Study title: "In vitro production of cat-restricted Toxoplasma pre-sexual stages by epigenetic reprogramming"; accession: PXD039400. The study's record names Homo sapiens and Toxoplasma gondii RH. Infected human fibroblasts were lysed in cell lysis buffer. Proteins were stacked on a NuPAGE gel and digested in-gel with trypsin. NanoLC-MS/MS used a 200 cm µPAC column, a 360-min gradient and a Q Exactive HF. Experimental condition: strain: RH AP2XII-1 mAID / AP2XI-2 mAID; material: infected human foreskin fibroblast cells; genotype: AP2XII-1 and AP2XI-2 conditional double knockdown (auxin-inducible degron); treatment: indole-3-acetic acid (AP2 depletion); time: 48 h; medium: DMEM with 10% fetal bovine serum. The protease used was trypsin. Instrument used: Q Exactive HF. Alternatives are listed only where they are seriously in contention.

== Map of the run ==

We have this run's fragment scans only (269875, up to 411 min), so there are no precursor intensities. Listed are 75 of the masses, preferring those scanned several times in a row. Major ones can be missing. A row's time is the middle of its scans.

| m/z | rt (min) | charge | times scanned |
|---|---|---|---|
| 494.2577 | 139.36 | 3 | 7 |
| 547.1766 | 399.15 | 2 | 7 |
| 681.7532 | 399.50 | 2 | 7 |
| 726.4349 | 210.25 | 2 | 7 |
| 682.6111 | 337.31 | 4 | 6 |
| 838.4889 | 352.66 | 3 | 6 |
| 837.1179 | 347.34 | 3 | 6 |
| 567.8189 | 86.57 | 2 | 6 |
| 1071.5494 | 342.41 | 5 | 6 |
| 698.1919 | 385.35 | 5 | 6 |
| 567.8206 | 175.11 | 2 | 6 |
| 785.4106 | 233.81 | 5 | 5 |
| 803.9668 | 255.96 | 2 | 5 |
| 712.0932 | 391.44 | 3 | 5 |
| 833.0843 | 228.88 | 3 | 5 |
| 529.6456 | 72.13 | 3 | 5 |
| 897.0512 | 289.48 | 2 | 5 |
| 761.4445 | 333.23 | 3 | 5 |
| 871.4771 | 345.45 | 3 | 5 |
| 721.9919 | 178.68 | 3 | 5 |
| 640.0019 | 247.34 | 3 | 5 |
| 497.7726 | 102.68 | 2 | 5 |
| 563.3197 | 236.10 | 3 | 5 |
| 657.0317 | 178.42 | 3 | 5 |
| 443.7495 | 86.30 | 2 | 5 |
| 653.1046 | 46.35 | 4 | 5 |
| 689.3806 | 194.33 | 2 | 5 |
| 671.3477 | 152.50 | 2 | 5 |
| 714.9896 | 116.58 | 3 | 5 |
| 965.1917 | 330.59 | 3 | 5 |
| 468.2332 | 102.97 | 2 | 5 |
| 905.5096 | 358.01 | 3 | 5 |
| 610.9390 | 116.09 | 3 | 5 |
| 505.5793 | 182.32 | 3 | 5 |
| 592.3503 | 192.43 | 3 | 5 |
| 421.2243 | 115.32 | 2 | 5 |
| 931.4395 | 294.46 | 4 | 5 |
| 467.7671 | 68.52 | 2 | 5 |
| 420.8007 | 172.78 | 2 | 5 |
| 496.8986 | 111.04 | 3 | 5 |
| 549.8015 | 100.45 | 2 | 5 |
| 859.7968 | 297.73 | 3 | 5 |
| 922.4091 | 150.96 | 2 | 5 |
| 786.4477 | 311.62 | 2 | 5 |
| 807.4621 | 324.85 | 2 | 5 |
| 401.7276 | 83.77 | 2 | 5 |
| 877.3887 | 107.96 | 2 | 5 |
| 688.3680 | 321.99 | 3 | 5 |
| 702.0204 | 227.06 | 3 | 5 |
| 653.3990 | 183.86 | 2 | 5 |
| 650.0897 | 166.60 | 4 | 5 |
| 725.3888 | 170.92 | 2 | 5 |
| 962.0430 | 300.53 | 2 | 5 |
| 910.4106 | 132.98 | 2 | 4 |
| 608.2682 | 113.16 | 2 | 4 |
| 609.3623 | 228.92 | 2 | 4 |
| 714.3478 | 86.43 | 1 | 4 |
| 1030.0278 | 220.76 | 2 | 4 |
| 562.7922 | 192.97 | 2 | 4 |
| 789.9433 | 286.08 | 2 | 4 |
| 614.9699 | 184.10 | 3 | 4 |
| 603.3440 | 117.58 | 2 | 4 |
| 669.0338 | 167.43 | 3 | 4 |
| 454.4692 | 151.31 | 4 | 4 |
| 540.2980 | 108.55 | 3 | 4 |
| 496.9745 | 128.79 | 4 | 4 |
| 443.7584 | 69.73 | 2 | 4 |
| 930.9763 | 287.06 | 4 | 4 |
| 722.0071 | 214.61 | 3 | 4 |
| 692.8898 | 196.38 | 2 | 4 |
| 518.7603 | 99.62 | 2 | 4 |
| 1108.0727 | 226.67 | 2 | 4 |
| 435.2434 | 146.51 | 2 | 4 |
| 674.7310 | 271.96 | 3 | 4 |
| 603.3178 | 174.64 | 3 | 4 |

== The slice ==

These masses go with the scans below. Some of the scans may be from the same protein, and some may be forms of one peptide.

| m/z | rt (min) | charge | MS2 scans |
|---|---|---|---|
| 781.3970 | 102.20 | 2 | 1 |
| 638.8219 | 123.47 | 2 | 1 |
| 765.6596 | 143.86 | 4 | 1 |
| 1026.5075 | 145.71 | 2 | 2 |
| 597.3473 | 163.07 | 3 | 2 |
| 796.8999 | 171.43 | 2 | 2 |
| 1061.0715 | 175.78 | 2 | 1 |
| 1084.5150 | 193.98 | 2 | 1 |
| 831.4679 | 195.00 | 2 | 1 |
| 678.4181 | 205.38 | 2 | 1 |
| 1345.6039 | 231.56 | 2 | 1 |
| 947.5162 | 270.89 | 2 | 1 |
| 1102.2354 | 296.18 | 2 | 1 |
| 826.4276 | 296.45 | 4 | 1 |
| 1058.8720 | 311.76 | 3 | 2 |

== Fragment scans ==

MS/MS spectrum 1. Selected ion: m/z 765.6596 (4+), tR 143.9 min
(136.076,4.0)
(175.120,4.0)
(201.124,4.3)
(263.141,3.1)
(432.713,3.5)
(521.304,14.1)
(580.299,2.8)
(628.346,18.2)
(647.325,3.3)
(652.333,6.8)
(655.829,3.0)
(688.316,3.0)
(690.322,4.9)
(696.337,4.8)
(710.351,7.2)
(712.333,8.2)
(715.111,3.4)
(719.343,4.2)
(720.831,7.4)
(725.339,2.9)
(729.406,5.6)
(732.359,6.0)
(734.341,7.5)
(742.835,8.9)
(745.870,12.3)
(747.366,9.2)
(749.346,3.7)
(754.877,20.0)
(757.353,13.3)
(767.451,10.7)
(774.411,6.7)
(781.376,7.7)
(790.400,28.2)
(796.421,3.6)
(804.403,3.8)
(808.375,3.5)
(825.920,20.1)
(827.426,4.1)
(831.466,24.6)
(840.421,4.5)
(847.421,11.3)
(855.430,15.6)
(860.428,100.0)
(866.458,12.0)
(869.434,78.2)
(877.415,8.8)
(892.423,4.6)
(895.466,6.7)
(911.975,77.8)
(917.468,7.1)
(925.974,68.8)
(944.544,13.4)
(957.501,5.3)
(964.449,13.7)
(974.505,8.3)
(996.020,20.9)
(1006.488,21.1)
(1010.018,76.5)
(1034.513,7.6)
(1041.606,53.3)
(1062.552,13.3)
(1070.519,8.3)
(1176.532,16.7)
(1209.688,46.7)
Peak annotations: 831.47 -> y8 | 944.54 -> y9 | 1041.61 -> y10 | 521.30 -> y10^2+ | 1209.69 -> y12 | 655.83 -> b13^2+ | 754.88 -> b15^2+ | 790.40 -> b16^2+ | 825.92 -> b17^2+ | 869.43 -> b18^2+ | 925.97 -> b19^2+ | 974.51 -> b20^2+ | 1010.02 -> b21^2+ | 647.33 -> b13-NH3^2+ | 745.87 -> b15-H2O^2+ | 860.43 -> b18-H2O^2+ | 917.47 -> b19-NH3^2+ | 201.12 -> internal-SL | 710.35 -> internal-PTEREP
Top hit: TAAGRPTEREPGSPTAASLPAPLGESLQAVK (prob. 0.90)
From: Uncharacterized protein (BN1205_104490, B9QJT8, Toxoplasma gondii)

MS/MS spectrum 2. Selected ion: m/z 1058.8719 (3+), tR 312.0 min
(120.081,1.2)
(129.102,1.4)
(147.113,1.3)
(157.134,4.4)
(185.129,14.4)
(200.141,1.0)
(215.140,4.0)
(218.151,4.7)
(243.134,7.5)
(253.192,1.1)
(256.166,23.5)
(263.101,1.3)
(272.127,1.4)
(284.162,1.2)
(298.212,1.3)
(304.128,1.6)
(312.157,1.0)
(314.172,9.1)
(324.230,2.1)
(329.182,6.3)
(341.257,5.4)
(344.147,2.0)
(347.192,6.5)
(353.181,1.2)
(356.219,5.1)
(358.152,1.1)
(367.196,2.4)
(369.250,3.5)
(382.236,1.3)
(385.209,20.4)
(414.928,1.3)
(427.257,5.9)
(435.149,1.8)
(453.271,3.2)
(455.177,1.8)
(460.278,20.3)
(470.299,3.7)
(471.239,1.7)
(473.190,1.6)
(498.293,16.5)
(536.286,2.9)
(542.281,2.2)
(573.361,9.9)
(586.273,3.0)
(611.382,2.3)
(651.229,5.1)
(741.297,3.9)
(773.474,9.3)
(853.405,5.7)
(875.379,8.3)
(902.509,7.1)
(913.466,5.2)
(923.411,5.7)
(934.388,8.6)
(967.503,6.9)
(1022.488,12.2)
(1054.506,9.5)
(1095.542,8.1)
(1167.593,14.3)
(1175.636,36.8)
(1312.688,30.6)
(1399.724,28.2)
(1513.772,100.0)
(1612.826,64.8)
Peak annotations: 147.11 -> y1 | 218.15 -> y2 | 347.19 -> y3 | 460.28 -> y4 | 573.36 -> y5 | 773.47 -> y7 | 902.51 -> y8 | 1175.64 -> y10 | 1312.69 -> y11 | 1399.72 -> y12 | 1513.77 -> y13 | 1612.83 -> y14 | 1167.59 -> y21^2+ | 185.13 -> b2 | 256.17 -> b3 | 369.25 -> b4 | 498.29 -> b5 | 611.38 -> b6 | 129.10 -> y1-H2O | 200.14 -> y2-H2O | 329.18 -> y3-H2O | 157.13 -> a2 | 341.26 -> a4 | 470.30 -> a5 | 215.14 -> internal-TL | 243.13 -> internal-LE | 263.10 -> internal-DF | 314.17 -> internal-ALE | 344.15 -> internal-IDD | 356.22 -> internal-LEI | 385.21 -> internal-AALE | 427.26 -> internal-ALEI | 435.15 -> internal-DDFG | 473.19 -> internal-EIDD | 120.08 -> immonium F
Top hit: IAALEIDDFGDTSTLVNSHC(+57.02)LESLIIEAK (prob. 0.99)
From: Acetyl-coenzyme A synthetase (TGVEG_266640, A0A125YT22, Toxoplasma gondii)

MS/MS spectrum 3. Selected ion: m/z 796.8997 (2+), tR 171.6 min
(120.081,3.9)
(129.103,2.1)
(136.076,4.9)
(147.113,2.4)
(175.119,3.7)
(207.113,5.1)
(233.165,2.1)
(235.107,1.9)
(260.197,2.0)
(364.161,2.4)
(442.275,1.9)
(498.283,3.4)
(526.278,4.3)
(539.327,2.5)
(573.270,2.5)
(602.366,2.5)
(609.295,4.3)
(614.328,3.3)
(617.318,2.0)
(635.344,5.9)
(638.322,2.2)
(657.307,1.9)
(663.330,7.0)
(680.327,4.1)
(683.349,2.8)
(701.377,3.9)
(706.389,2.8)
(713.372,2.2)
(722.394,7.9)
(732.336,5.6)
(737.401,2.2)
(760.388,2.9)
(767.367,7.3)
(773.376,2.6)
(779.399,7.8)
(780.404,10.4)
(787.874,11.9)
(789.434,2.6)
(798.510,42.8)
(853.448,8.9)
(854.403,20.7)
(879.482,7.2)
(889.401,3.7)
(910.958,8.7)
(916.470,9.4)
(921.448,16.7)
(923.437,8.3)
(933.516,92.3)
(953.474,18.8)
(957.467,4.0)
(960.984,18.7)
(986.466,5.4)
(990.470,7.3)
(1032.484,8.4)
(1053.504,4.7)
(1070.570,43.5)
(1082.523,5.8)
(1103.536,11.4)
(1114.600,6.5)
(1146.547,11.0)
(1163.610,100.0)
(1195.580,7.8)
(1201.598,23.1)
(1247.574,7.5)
Peak annotations: 175.12 -> y1 | 680.33 -> y6 | 767.37 -> y7 | 854.40 -> y8 | 953.47 -> y9 | 1163.61 -> y11 | 120.08 -> immonium F
Top hit: GDGSLPLVSSFEGATR (prob. 0.60)
From: Exosomal 3'-5' exoribonuclease complex subunit (TGVEG_312400, A0A125YXU0, Toxoplasma gondii), if the peptide is right

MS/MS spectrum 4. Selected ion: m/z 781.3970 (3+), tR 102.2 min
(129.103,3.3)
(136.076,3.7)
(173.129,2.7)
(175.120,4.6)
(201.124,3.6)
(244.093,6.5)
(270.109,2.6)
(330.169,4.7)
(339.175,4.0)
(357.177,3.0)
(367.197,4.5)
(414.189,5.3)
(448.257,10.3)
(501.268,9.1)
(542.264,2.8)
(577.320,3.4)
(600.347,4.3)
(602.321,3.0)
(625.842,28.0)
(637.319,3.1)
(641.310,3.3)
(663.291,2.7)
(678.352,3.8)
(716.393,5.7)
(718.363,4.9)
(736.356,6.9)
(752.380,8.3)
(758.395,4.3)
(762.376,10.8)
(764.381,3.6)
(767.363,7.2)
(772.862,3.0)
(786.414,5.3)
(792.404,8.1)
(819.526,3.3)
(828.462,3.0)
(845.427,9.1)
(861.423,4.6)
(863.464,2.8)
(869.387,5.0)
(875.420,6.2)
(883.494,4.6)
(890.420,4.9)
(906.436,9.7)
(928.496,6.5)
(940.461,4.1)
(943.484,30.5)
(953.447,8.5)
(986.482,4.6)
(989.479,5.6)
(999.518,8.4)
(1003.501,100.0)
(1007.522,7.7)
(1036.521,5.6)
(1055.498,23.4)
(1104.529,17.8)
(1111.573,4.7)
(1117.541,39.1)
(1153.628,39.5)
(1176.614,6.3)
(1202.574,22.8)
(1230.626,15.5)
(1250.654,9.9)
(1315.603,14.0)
Peak annotations: no ion series assigned
Top hit: no confident match

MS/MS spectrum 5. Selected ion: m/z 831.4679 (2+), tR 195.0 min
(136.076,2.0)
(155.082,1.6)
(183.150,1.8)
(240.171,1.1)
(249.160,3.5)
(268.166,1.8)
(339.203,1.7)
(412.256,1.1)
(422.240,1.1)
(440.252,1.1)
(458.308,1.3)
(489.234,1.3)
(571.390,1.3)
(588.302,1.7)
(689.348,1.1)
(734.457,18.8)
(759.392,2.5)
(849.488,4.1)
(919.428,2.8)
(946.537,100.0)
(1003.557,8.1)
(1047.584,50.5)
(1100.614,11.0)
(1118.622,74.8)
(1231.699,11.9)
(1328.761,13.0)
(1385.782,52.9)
Peak annotations: 458.31 -> y4 | 571.39 -> y5 | 734.46 -> y6 | 849.49 -> y7 | 946.54 -> y8 | 1047.58 -> y9 | 1118.62 -> y10 | 1231.70 -> y11 | 1328.76 -> y12 | 1385.78 -> y13 | 1100.61 -> y10-H2O | 249.16 -> a2 | 155.08 -> internal-GP | 268.17 -> internal-IGP | 339.20 -> internal-GPIA | 489.23 -> internal-PDYI | 588.30 -> internal-PDYIV | 136.08 -> immonium Y
Top hit: YIGPIATPDYIVIAR (prob. 0.99)
From: Acetyl-coenzyme A synthetase (TGVEG_266640, A0A125YT22, Toxoplasma gondii)

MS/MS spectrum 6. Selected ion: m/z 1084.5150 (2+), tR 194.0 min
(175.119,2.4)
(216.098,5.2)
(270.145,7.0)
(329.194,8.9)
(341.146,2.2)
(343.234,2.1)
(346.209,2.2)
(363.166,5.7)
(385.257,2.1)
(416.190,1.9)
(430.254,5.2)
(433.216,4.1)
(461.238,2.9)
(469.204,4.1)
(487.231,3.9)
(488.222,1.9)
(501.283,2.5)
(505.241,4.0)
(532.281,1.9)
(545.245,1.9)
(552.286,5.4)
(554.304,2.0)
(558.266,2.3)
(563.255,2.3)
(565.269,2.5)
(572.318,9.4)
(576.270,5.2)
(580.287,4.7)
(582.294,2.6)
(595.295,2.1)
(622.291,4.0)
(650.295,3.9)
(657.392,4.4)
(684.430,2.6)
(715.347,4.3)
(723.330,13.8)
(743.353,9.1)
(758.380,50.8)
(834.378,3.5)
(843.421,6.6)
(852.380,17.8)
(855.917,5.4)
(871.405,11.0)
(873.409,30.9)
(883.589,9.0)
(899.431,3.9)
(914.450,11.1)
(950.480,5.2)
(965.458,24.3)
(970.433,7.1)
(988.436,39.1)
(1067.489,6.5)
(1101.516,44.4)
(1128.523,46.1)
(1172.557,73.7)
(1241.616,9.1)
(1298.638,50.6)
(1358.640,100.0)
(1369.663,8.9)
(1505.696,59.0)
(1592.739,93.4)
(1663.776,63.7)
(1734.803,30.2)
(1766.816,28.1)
Peak annotations: 175.12 -> y1 | 329.19 -> y3 | 501.28 -> y5 | 572.32 -> y6 | 758.38 -> y8 | 873.41 -> y9 | 988.44 -> y10 | 1101.52 -> y11 | 1172.56 -> y12 | 1358.64 -> y13 | 1505.70 -> y14 | 1592.74 -> y15 | 1663.78 -> y16 | 1734.80 -> y17 | 216.10 -> b2 | 363.17 -> b3 | 505.24 -> b5 | 1067.49 -> b10 | 554.30 -> y6-H2O | 970.43 -> y10-H2O | 416.19 -> b4-H2O | 487.23 -> b5-H2O | 558.27 -> b6-H2O | 270.15 -> internal-ATP
Top hit: SQFAAASFWAIDDGEAATPGR (prob. 0.90)
From: Uncharacterized protein (BN1205_104490, B9QJT8, Toxoplasma gondii)

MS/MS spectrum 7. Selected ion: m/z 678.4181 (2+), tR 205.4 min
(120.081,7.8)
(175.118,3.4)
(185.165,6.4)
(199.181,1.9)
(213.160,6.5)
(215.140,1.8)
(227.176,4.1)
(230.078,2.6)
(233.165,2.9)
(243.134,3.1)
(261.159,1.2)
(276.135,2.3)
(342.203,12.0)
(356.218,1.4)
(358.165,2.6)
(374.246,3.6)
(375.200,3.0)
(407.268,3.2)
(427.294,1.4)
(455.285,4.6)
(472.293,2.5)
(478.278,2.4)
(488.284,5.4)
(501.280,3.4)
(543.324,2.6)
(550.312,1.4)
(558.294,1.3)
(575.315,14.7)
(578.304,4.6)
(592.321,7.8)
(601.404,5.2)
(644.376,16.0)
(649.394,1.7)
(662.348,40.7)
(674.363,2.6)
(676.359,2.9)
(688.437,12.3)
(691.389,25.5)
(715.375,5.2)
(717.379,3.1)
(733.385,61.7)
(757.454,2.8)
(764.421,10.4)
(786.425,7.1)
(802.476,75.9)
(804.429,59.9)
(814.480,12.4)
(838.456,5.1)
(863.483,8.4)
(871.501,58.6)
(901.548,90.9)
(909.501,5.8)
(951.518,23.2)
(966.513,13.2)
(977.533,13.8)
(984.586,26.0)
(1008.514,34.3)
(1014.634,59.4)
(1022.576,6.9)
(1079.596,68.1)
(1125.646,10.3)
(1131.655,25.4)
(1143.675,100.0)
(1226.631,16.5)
Peak annotations: 175.12 -> y1 | 601.40 -> y5 | 688.44 -> y6 | 802.48 -> y7 | 901.55 -> y8 | 1014.63 -> y9 | 1143.68 -> y10 | 213.16 -> b2 | 342.20 -> b3 | 455.29 -> b4 | 185.17 -> a2 | 427.29 -> a4 | 356.22 -> internal-LEI
Top hit: VLEIVNSSLLLR (prob. 0.99)
From: Uncharacterized protein (BN1205_104490, B9QJT8, Toxoplasma gondii)
Further peaks fit a co-eluting peptide: IGAVHNVIFAGFAASSLAER (3+, m/z 677.37): 375.20 -> y3 | 478.28 -> b5 | 488.28 -> y4 | 575.32 -> y5 | 592.32 -> b6 | 662.35 -> y6 | 691.39 -> b7 | 733.39 -> y7 | 1008.51 -> y10 | 1022.58 -> b10 | 1079.60 -> b11

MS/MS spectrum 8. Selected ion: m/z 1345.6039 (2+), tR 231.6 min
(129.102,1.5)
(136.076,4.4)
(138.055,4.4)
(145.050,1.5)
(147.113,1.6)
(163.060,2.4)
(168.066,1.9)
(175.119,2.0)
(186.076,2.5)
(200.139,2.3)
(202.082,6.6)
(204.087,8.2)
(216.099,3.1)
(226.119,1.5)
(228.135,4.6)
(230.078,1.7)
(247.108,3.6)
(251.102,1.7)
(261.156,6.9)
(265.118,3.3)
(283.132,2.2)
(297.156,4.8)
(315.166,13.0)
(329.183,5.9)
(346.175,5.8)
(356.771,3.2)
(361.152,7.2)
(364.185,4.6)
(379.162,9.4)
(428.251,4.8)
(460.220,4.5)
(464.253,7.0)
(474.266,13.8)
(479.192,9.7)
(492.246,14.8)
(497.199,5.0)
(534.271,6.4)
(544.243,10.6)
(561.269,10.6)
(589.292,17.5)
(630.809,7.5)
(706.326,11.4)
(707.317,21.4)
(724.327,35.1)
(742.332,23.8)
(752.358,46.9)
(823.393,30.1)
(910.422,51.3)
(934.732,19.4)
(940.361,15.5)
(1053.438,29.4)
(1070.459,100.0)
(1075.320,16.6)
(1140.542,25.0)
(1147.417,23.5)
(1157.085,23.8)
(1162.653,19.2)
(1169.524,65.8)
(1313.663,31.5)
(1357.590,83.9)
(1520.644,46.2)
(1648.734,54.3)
Peak annotations: no ion series assigned
Top hit: unassigned

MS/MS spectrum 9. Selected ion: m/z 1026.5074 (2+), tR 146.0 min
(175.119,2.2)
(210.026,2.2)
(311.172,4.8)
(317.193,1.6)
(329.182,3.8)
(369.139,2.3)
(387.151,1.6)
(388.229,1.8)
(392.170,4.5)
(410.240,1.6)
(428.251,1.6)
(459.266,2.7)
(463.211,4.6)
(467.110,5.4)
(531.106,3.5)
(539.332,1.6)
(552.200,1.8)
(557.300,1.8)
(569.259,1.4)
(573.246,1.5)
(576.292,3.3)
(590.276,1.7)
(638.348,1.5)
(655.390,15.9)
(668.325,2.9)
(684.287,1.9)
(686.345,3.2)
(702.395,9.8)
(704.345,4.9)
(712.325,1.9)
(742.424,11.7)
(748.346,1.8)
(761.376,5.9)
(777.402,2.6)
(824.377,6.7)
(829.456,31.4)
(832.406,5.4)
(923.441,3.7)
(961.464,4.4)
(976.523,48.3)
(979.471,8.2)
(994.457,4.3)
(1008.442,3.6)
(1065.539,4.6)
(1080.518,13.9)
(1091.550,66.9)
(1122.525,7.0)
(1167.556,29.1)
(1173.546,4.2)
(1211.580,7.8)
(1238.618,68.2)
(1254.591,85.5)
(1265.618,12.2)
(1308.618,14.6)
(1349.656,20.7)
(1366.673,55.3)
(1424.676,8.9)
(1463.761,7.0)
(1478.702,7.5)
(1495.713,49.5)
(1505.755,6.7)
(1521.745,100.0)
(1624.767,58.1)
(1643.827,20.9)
Peak annotations: 175.12 -> y1 | 317.19 -> y3 | 388.23 -> y4 | 459.27 -> y5 | 655.39 -> y7 | 742.42 -> y8 | 829.46 -> y9 | 976.52 -> y10 | 1091.55 -> y11 | 1238.62 -> y12 | 1366.67 -> y13 | 1495.71 -> y14 | 1624.77 -> y15 | 329.18 -> b3 | 428.25 -> b4 | 557.30 -> b5 | 686.35 -> b6 | 961.46 -> b8 | 1349.66 -> y13-NH3 | 1478.70 -> y14-NH3 | 311.17 -> b3-H2O | 410.24 -> b4-H2O | 668.33 -> b6-H2O | 369.14 -> internal-EEQ-H2O | 387.15 -> internal-EEQ
Top hit: LSQVEEQFDFSSPVAAAAR (prob. 0.99)
From: Exosomal 3'-5' exoribonuclease complex subunit (TGVEG_312400, A0A125YXU0, Toxoplasma gondii)

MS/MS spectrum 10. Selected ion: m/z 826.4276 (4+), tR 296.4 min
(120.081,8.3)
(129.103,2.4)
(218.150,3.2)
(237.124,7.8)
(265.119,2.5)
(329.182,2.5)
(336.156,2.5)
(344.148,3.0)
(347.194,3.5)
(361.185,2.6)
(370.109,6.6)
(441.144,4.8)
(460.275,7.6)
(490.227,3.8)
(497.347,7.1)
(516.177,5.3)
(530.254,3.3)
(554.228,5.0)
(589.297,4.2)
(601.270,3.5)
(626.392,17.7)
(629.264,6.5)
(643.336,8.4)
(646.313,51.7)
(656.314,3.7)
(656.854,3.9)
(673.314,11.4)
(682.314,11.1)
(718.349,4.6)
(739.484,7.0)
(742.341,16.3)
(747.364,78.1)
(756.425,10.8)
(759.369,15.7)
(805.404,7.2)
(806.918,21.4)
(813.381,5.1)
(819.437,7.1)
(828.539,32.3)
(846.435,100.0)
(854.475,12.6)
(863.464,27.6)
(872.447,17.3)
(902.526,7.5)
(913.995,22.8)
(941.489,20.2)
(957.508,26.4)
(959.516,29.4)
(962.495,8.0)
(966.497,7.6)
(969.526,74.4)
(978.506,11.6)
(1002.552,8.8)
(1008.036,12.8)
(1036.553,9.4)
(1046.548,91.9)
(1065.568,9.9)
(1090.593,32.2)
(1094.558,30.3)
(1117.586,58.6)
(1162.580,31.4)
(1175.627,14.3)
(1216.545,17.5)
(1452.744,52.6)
Relative to scan 2, this peptide measures about 128.09 Da heavier. The peaks in common include that scan's y2, y3, y4, y8 and y10. Shifted by that mass: that scan's b4 to 497.35 (b5 here), b5 to 626.39 (b6 here), b6 to 739.48 (b7 here).
Peak annotations: 218.15 -> y2 | 347.19 -> y3 | 460.28 -> y4 | 902.53 -> y8 | 1175.63 -> y10 | 656.85 -> y11^2+ | 806.92 -> y14^2+ | 863.46 -> y15^2+ | 914.00 -> y16^2+ | 957.51 -> y17^2+ | 1008.04 -> y18^2+ | 497.35 -> b5 | 626.39 -> b6 | 739.48 -> b7 | 969.53 -> b9 | 129.10 -> y1-H2O | 329.18 -> y3-H2O | 854.48 -> y15-H2O^2+ | 344.15 -> internal-IDD | 120.08 -> immonium F
Top hit: KIAALEIDDFGDTSTLVNSHC(+57.02)LESLIIEAK (prob. 0.99)
From: Acetyl-coenzyme A synthetase (TGVEG_266640, A0A125YT22, Toxoplasma gondii)
Further peaks fit a co-eluting peptide: QAADM(+15.99)ILLDDNFASIVTGVEEGR (3+, m/z 827.41): 361.19 -> y3 | 490.23 -> y4 | 589.30 -> y5 | 747.36 -> y7 | 759.37 -> b7 | 846.44 -> y8 | 959.52 -> y9 | 1046.55 -> y10 | 1117.59 -> y11

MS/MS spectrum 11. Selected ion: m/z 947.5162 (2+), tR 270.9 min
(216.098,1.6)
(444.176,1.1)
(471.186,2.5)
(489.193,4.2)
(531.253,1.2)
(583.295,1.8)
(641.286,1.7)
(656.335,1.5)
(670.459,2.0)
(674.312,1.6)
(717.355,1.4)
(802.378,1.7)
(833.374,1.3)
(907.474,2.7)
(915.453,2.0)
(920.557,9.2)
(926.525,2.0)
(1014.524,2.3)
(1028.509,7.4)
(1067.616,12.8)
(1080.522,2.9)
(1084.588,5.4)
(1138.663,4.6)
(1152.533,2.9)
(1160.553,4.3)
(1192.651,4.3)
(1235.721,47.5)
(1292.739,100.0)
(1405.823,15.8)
Peak annotations: 670.46 -> y6 | 920.56 -> y8 | 1067.62 -> y9 | 1138.66 -> y10 | 1235.72 -> y11 | 1292.74 -> y12 | 1405.82 -> y13 | 489.19 -> b6 | 471.19 -> b6-H2O | 641.29 -> b8-H2O | 216.10 -> internal-TGG
Top hit: SDTGGAIGPAFSYGLLLVR (prob. 0.90)
From: Uncharacterized protein (BN1205_104490, B9QJT8, Toxoplasma gondii)

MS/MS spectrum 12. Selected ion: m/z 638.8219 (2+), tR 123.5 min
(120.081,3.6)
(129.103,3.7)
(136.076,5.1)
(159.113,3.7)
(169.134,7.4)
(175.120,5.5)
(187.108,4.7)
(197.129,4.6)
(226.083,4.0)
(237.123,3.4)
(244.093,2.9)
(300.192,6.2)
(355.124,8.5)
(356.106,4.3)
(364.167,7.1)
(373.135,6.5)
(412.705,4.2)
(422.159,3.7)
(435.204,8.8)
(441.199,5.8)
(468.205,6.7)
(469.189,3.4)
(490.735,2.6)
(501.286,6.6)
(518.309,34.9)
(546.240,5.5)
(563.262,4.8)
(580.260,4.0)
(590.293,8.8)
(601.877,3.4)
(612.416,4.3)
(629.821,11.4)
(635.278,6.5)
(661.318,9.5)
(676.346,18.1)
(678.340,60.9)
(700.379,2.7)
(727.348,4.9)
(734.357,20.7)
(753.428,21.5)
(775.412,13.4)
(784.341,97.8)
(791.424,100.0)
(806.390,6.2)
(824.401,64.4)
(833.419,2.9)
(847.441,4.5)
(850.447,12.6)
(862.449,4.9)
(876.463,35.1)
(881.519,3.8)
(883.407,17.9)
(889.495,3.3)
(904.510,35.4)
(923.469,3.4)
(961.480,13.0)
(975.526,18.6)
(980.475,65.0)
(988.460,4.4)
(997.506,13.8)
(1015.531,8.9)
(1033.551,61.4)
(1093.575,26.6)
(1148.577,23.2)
Peak annotations: 175.12 -> y1 | 518.31 -> y4 | 678.34 -> y5 | 791.42 -> y6 | 904.51 -> y7 | 1033.55 -> y8 | 1148.58 -> y9 | 244.09 -> b2 | 373.14 -> b3 | 501.29 -> y4-NH3 | 661.32 -> y5-NH3 | 1015.53 -> y8-H2O | 226.08 -> b2-H2O | 355.12 -> b3-H2O | 356.11 -> b3-NH3 | 468.21 -> b4-H2O | 469.19 -> b4-NH3 | 629.82 -> parent-H2O^2+ | 169.13 -> internal-PV-CO | 197.13 -> internal-PV | 120.08 -> immonium F
Top hit: QDEILC(+57.02)PVFR (prob. 0.99)
From: Uncharacterized protein (BN1205_104490, B9QJT8, Toxoplasma gondii)
Further peaks fit a co-eluting peptide: EGMNIVEAMER (2+, m/z 639.80): 435.20 -> y3 | 635.28 -> y5 | 847.44 -> y7 | 961.48 -> y8

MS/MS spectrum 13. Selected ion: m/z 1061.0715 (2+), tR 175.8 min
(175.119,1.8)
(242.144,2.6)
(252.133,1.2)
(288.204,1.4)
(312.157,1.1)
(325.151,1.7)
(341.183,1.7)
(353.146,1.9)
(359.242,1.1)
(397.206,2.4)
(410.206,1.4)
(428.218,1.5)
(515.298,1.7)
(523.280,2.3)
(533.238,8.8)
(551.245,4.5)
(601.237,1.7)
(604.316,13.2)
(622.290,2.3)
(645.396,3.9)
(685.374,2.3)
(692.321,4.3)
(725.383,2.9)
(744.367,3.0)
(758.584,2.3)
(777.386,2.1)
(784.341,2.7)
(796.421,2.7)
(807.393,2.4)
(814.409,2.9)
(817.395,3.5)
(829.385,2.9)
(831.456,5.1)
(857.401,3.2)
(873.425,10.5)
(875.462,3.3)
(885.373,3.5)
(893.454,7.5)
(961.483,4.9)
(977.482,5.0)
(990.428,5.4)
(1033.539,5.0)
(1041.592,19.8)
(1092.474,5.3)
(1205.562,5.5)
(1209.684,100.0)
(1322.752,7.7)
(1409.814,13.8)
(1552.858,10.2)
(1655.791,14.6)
Peak annotations: 645.40 -> y6 | 831.46 -> y8 | 1041.59 -> y10 | 1209.68 -> y12 | 1322.75 -> y13 | 1409.81 -> y14 | 353.15 -> b4-H2O | 551.25 -> b6-H2O | 622.29 -> b7-H2O | 893.45 -> b10-H2O | 341.18 -> internal-PTAA | 397.21 -> internal-PLGE
Top hit: EPGSPTAASLPAPLGESLQAVK via the M+1 peak (prob. 0.90)
From: Uncharacterized protein (BN1205_104490, B9QJT8, Toxoplasma gondii)

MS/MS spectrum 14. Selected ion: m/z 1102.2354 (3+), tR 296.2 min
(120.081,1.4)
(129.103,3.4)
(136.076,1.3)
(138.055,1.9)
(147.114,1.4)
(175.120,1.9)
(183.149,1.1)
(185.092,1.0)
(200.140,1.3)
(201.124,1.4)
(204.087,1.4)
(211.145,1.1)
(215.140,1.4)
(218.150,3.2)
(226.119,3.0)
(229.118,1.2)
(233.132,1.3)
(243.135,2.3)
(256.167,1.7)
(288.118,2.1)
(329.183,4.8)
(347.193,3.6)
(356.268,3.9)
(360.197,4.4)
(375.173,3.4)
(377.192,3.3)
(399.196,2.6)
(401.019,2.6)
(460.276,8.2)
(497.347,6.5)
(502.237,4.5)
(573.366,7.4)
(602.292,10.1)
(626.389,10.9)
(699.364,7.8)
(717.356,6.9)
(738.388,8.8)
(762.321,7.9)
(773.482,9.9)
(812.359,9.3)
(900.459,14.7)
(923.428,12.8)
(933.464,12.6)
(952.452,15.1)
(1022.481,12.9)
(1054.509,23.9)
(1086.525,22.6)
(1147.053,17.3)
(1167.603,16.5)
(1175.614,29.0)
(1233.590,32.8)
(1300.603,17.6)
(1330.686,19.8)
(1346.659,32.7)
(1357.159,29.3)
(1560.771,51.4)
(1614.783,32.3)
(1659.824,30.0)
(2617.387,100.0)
Peak annotations: 147.11 -> y1 | 218.15 -> y2 | 347.19 -> y3 | 460.28 -> y4 | 573.37 -> y5 | 773.48 -> y7 | 1175.61 -> y10 | 1167.60 -> y21^2+ | 497.35 -> b5 | 626.39 -> b6 | 129.10 -> y1-H2O | 200.14 -> y2-H2O | 201.12 -> y2-NH3 | 329.18 -> y3-H2O | 1560.77 -> b15-NH3 | 1300.60 -> b24-NH3^2+ | 1357.16 -> b25-NH3^2+ | 256.17 -> internal-IAA | 120.08 -> immonium F
Top hit: KIAALEIDDFGDTSTLVNSHC(+57.02)LESLIIEAK via the M+2 peak (prob. 0.85)
From: Acetyl-coenzyme A synthetase (TGVEG_266640, A0A125YT22, Toxoplasma gondii)

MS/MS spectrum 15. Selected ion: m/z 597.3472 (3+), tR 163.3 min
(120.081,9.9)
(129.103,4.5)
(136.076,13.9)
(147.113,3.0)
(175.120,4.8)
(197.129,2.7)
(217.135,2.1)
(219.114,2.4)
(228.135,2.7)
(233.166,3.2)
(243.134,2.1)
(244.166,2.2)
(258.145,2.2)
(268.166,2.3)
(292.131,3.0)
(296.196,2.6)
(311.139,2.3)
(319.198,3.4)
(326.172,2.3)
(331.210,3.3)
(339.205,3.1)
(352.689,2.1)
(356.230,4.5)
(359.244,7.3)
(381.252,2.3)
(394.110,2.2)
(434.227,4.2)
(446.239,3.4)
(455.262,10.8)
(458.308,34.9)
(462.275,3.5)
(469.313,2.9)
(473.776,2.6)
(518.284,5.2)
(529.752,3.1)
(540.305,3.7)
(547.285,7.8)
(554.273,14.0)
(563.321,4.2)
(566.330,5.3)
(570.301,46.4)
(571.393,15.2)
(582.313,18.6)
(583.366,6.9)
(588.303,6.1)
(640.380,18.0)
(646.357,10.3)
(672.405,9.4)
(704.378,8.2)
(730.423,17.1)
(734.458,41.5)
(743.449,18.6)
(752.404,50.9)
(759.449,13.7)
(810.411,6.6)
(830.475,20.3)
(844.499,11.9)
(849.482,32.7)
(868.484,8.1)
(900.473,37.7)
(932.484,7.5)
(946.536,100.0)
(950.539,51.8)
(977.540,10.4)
Against scan 5, this peptide measures about 128.10 Da heavier. Shared peaks include that scan's y4, y5, y6, y7 and y8.
Peak annotations: 175.12 -> y1 | 359.24 -> y3 | 458.31 -> y4 | 571.39 -> y5 | 734.46 -> y6 | 849.48 -> y7 | 946.54 -> y8 | 473.78 -> y8^2+ | 462.28 -> b4 | 672.41 -> b6 | 743.45 -> b7 | 844.50 -> b8 | 268.17 -> internal-IGP | 339.21 -> internal-GPIA | 381.25 -> internal-IGPI | 588.30 -> internal-PDYIV | 136.08 -> immonium Y
Top hit: KYIGPIATPDYIVIAR (prob. 0.99)
From: Acetyl-coenzyme A synthetase (TGVEG_266640, A0A125YT22, Toxoplasma gondii)

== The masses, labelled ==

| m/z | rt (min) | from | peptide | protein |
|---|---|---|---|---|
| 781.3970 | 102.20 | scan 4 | unknown | - |
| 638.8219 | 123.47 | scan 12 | QDEILC(+57.02)PVFR | Uncharacterized protein (B9QJT8) |
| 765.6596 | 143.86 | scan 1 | TAAGRPTEREPGSPTAASLPAPLGESLQAVK | Uncharacterized protein (B9QJT8) |
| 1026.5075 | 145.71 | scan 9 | LSQVEEQFDFSSPVAAAAR | Exosomal 3'-5' exoribonuclease complex subunit (A0A125YXU0) |
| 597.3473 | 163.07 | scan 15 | KYIGPIATPDYIVIAR | Acetyl-coenzyme A synthetase (A0A125YT22) |
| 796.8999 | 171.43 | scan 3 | GDGSLPLVSSFEGATR (uncertain) | Exosomal 3'-5' exoribonuclease complex subunit (A0A125YXU0), if the peptide is right |
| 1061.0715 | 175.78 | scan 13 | EPGSPTAASLPAPLGESLQAVK via the M+1 peak | Uncharacterized protein (B9QJT8) |
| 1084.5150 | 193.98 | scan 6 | SQFAAASFWAIDDGEAATPGR | Uncharacterized protein (B9QJT8) |
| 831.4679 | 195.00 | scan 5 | YIGPIATPDYIVIAR | Acetyl-coenzyme A synthetase (A0A125YT22) |
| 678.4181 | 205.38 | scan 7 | VLEIVNSSLLLR | Uncharacterized protein (B9QJT8) |
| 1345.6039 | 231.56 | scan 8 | unknown | - |
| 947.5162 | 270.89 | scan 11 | SDTGGAIGPAFSYGLLLVR | Uncharacterized protein (B9QJT8) |
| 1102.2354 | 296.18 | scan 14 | KIAALEIDDFGDTSTLVNSHC(+57.02)LESLIIEAK via the M+2 peak | Acetyl-coenzyme A synthetase (A0A125YT22) |
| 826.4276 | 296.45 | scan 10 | KIAALEIDDFGDTSTLVNSHC(+57.02)LESLIIEAK | Acetyl-coenzyme A synthetase (A0A125YT22) |
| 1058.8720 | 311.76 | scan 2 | IAALEIDDFGDTSTLVNSHC(+57.02)LESLIIEAK | Acetyl-coenzyme A synthetase (A0A125YT22) |

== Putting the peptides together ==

- Scans 1, 6, 7, 11, 12 and 13: 6 peptides of Uncharacterized protein (BN1205_104490, B9QJT8, Toxoplasma gondii). These scans cover residues 86-106, 176-185, 338-356, 475-486 and 499-529 of its 623 residues.
- Scans 2, 5, 10, 14 and 15: 4 peptides of Acetyl-coenzyme A synthetase (TGVEG_266640, A0A125YT22, Toxoplasma gondii). These scans cover residues 643-658 and 675-704 of its 714 residues.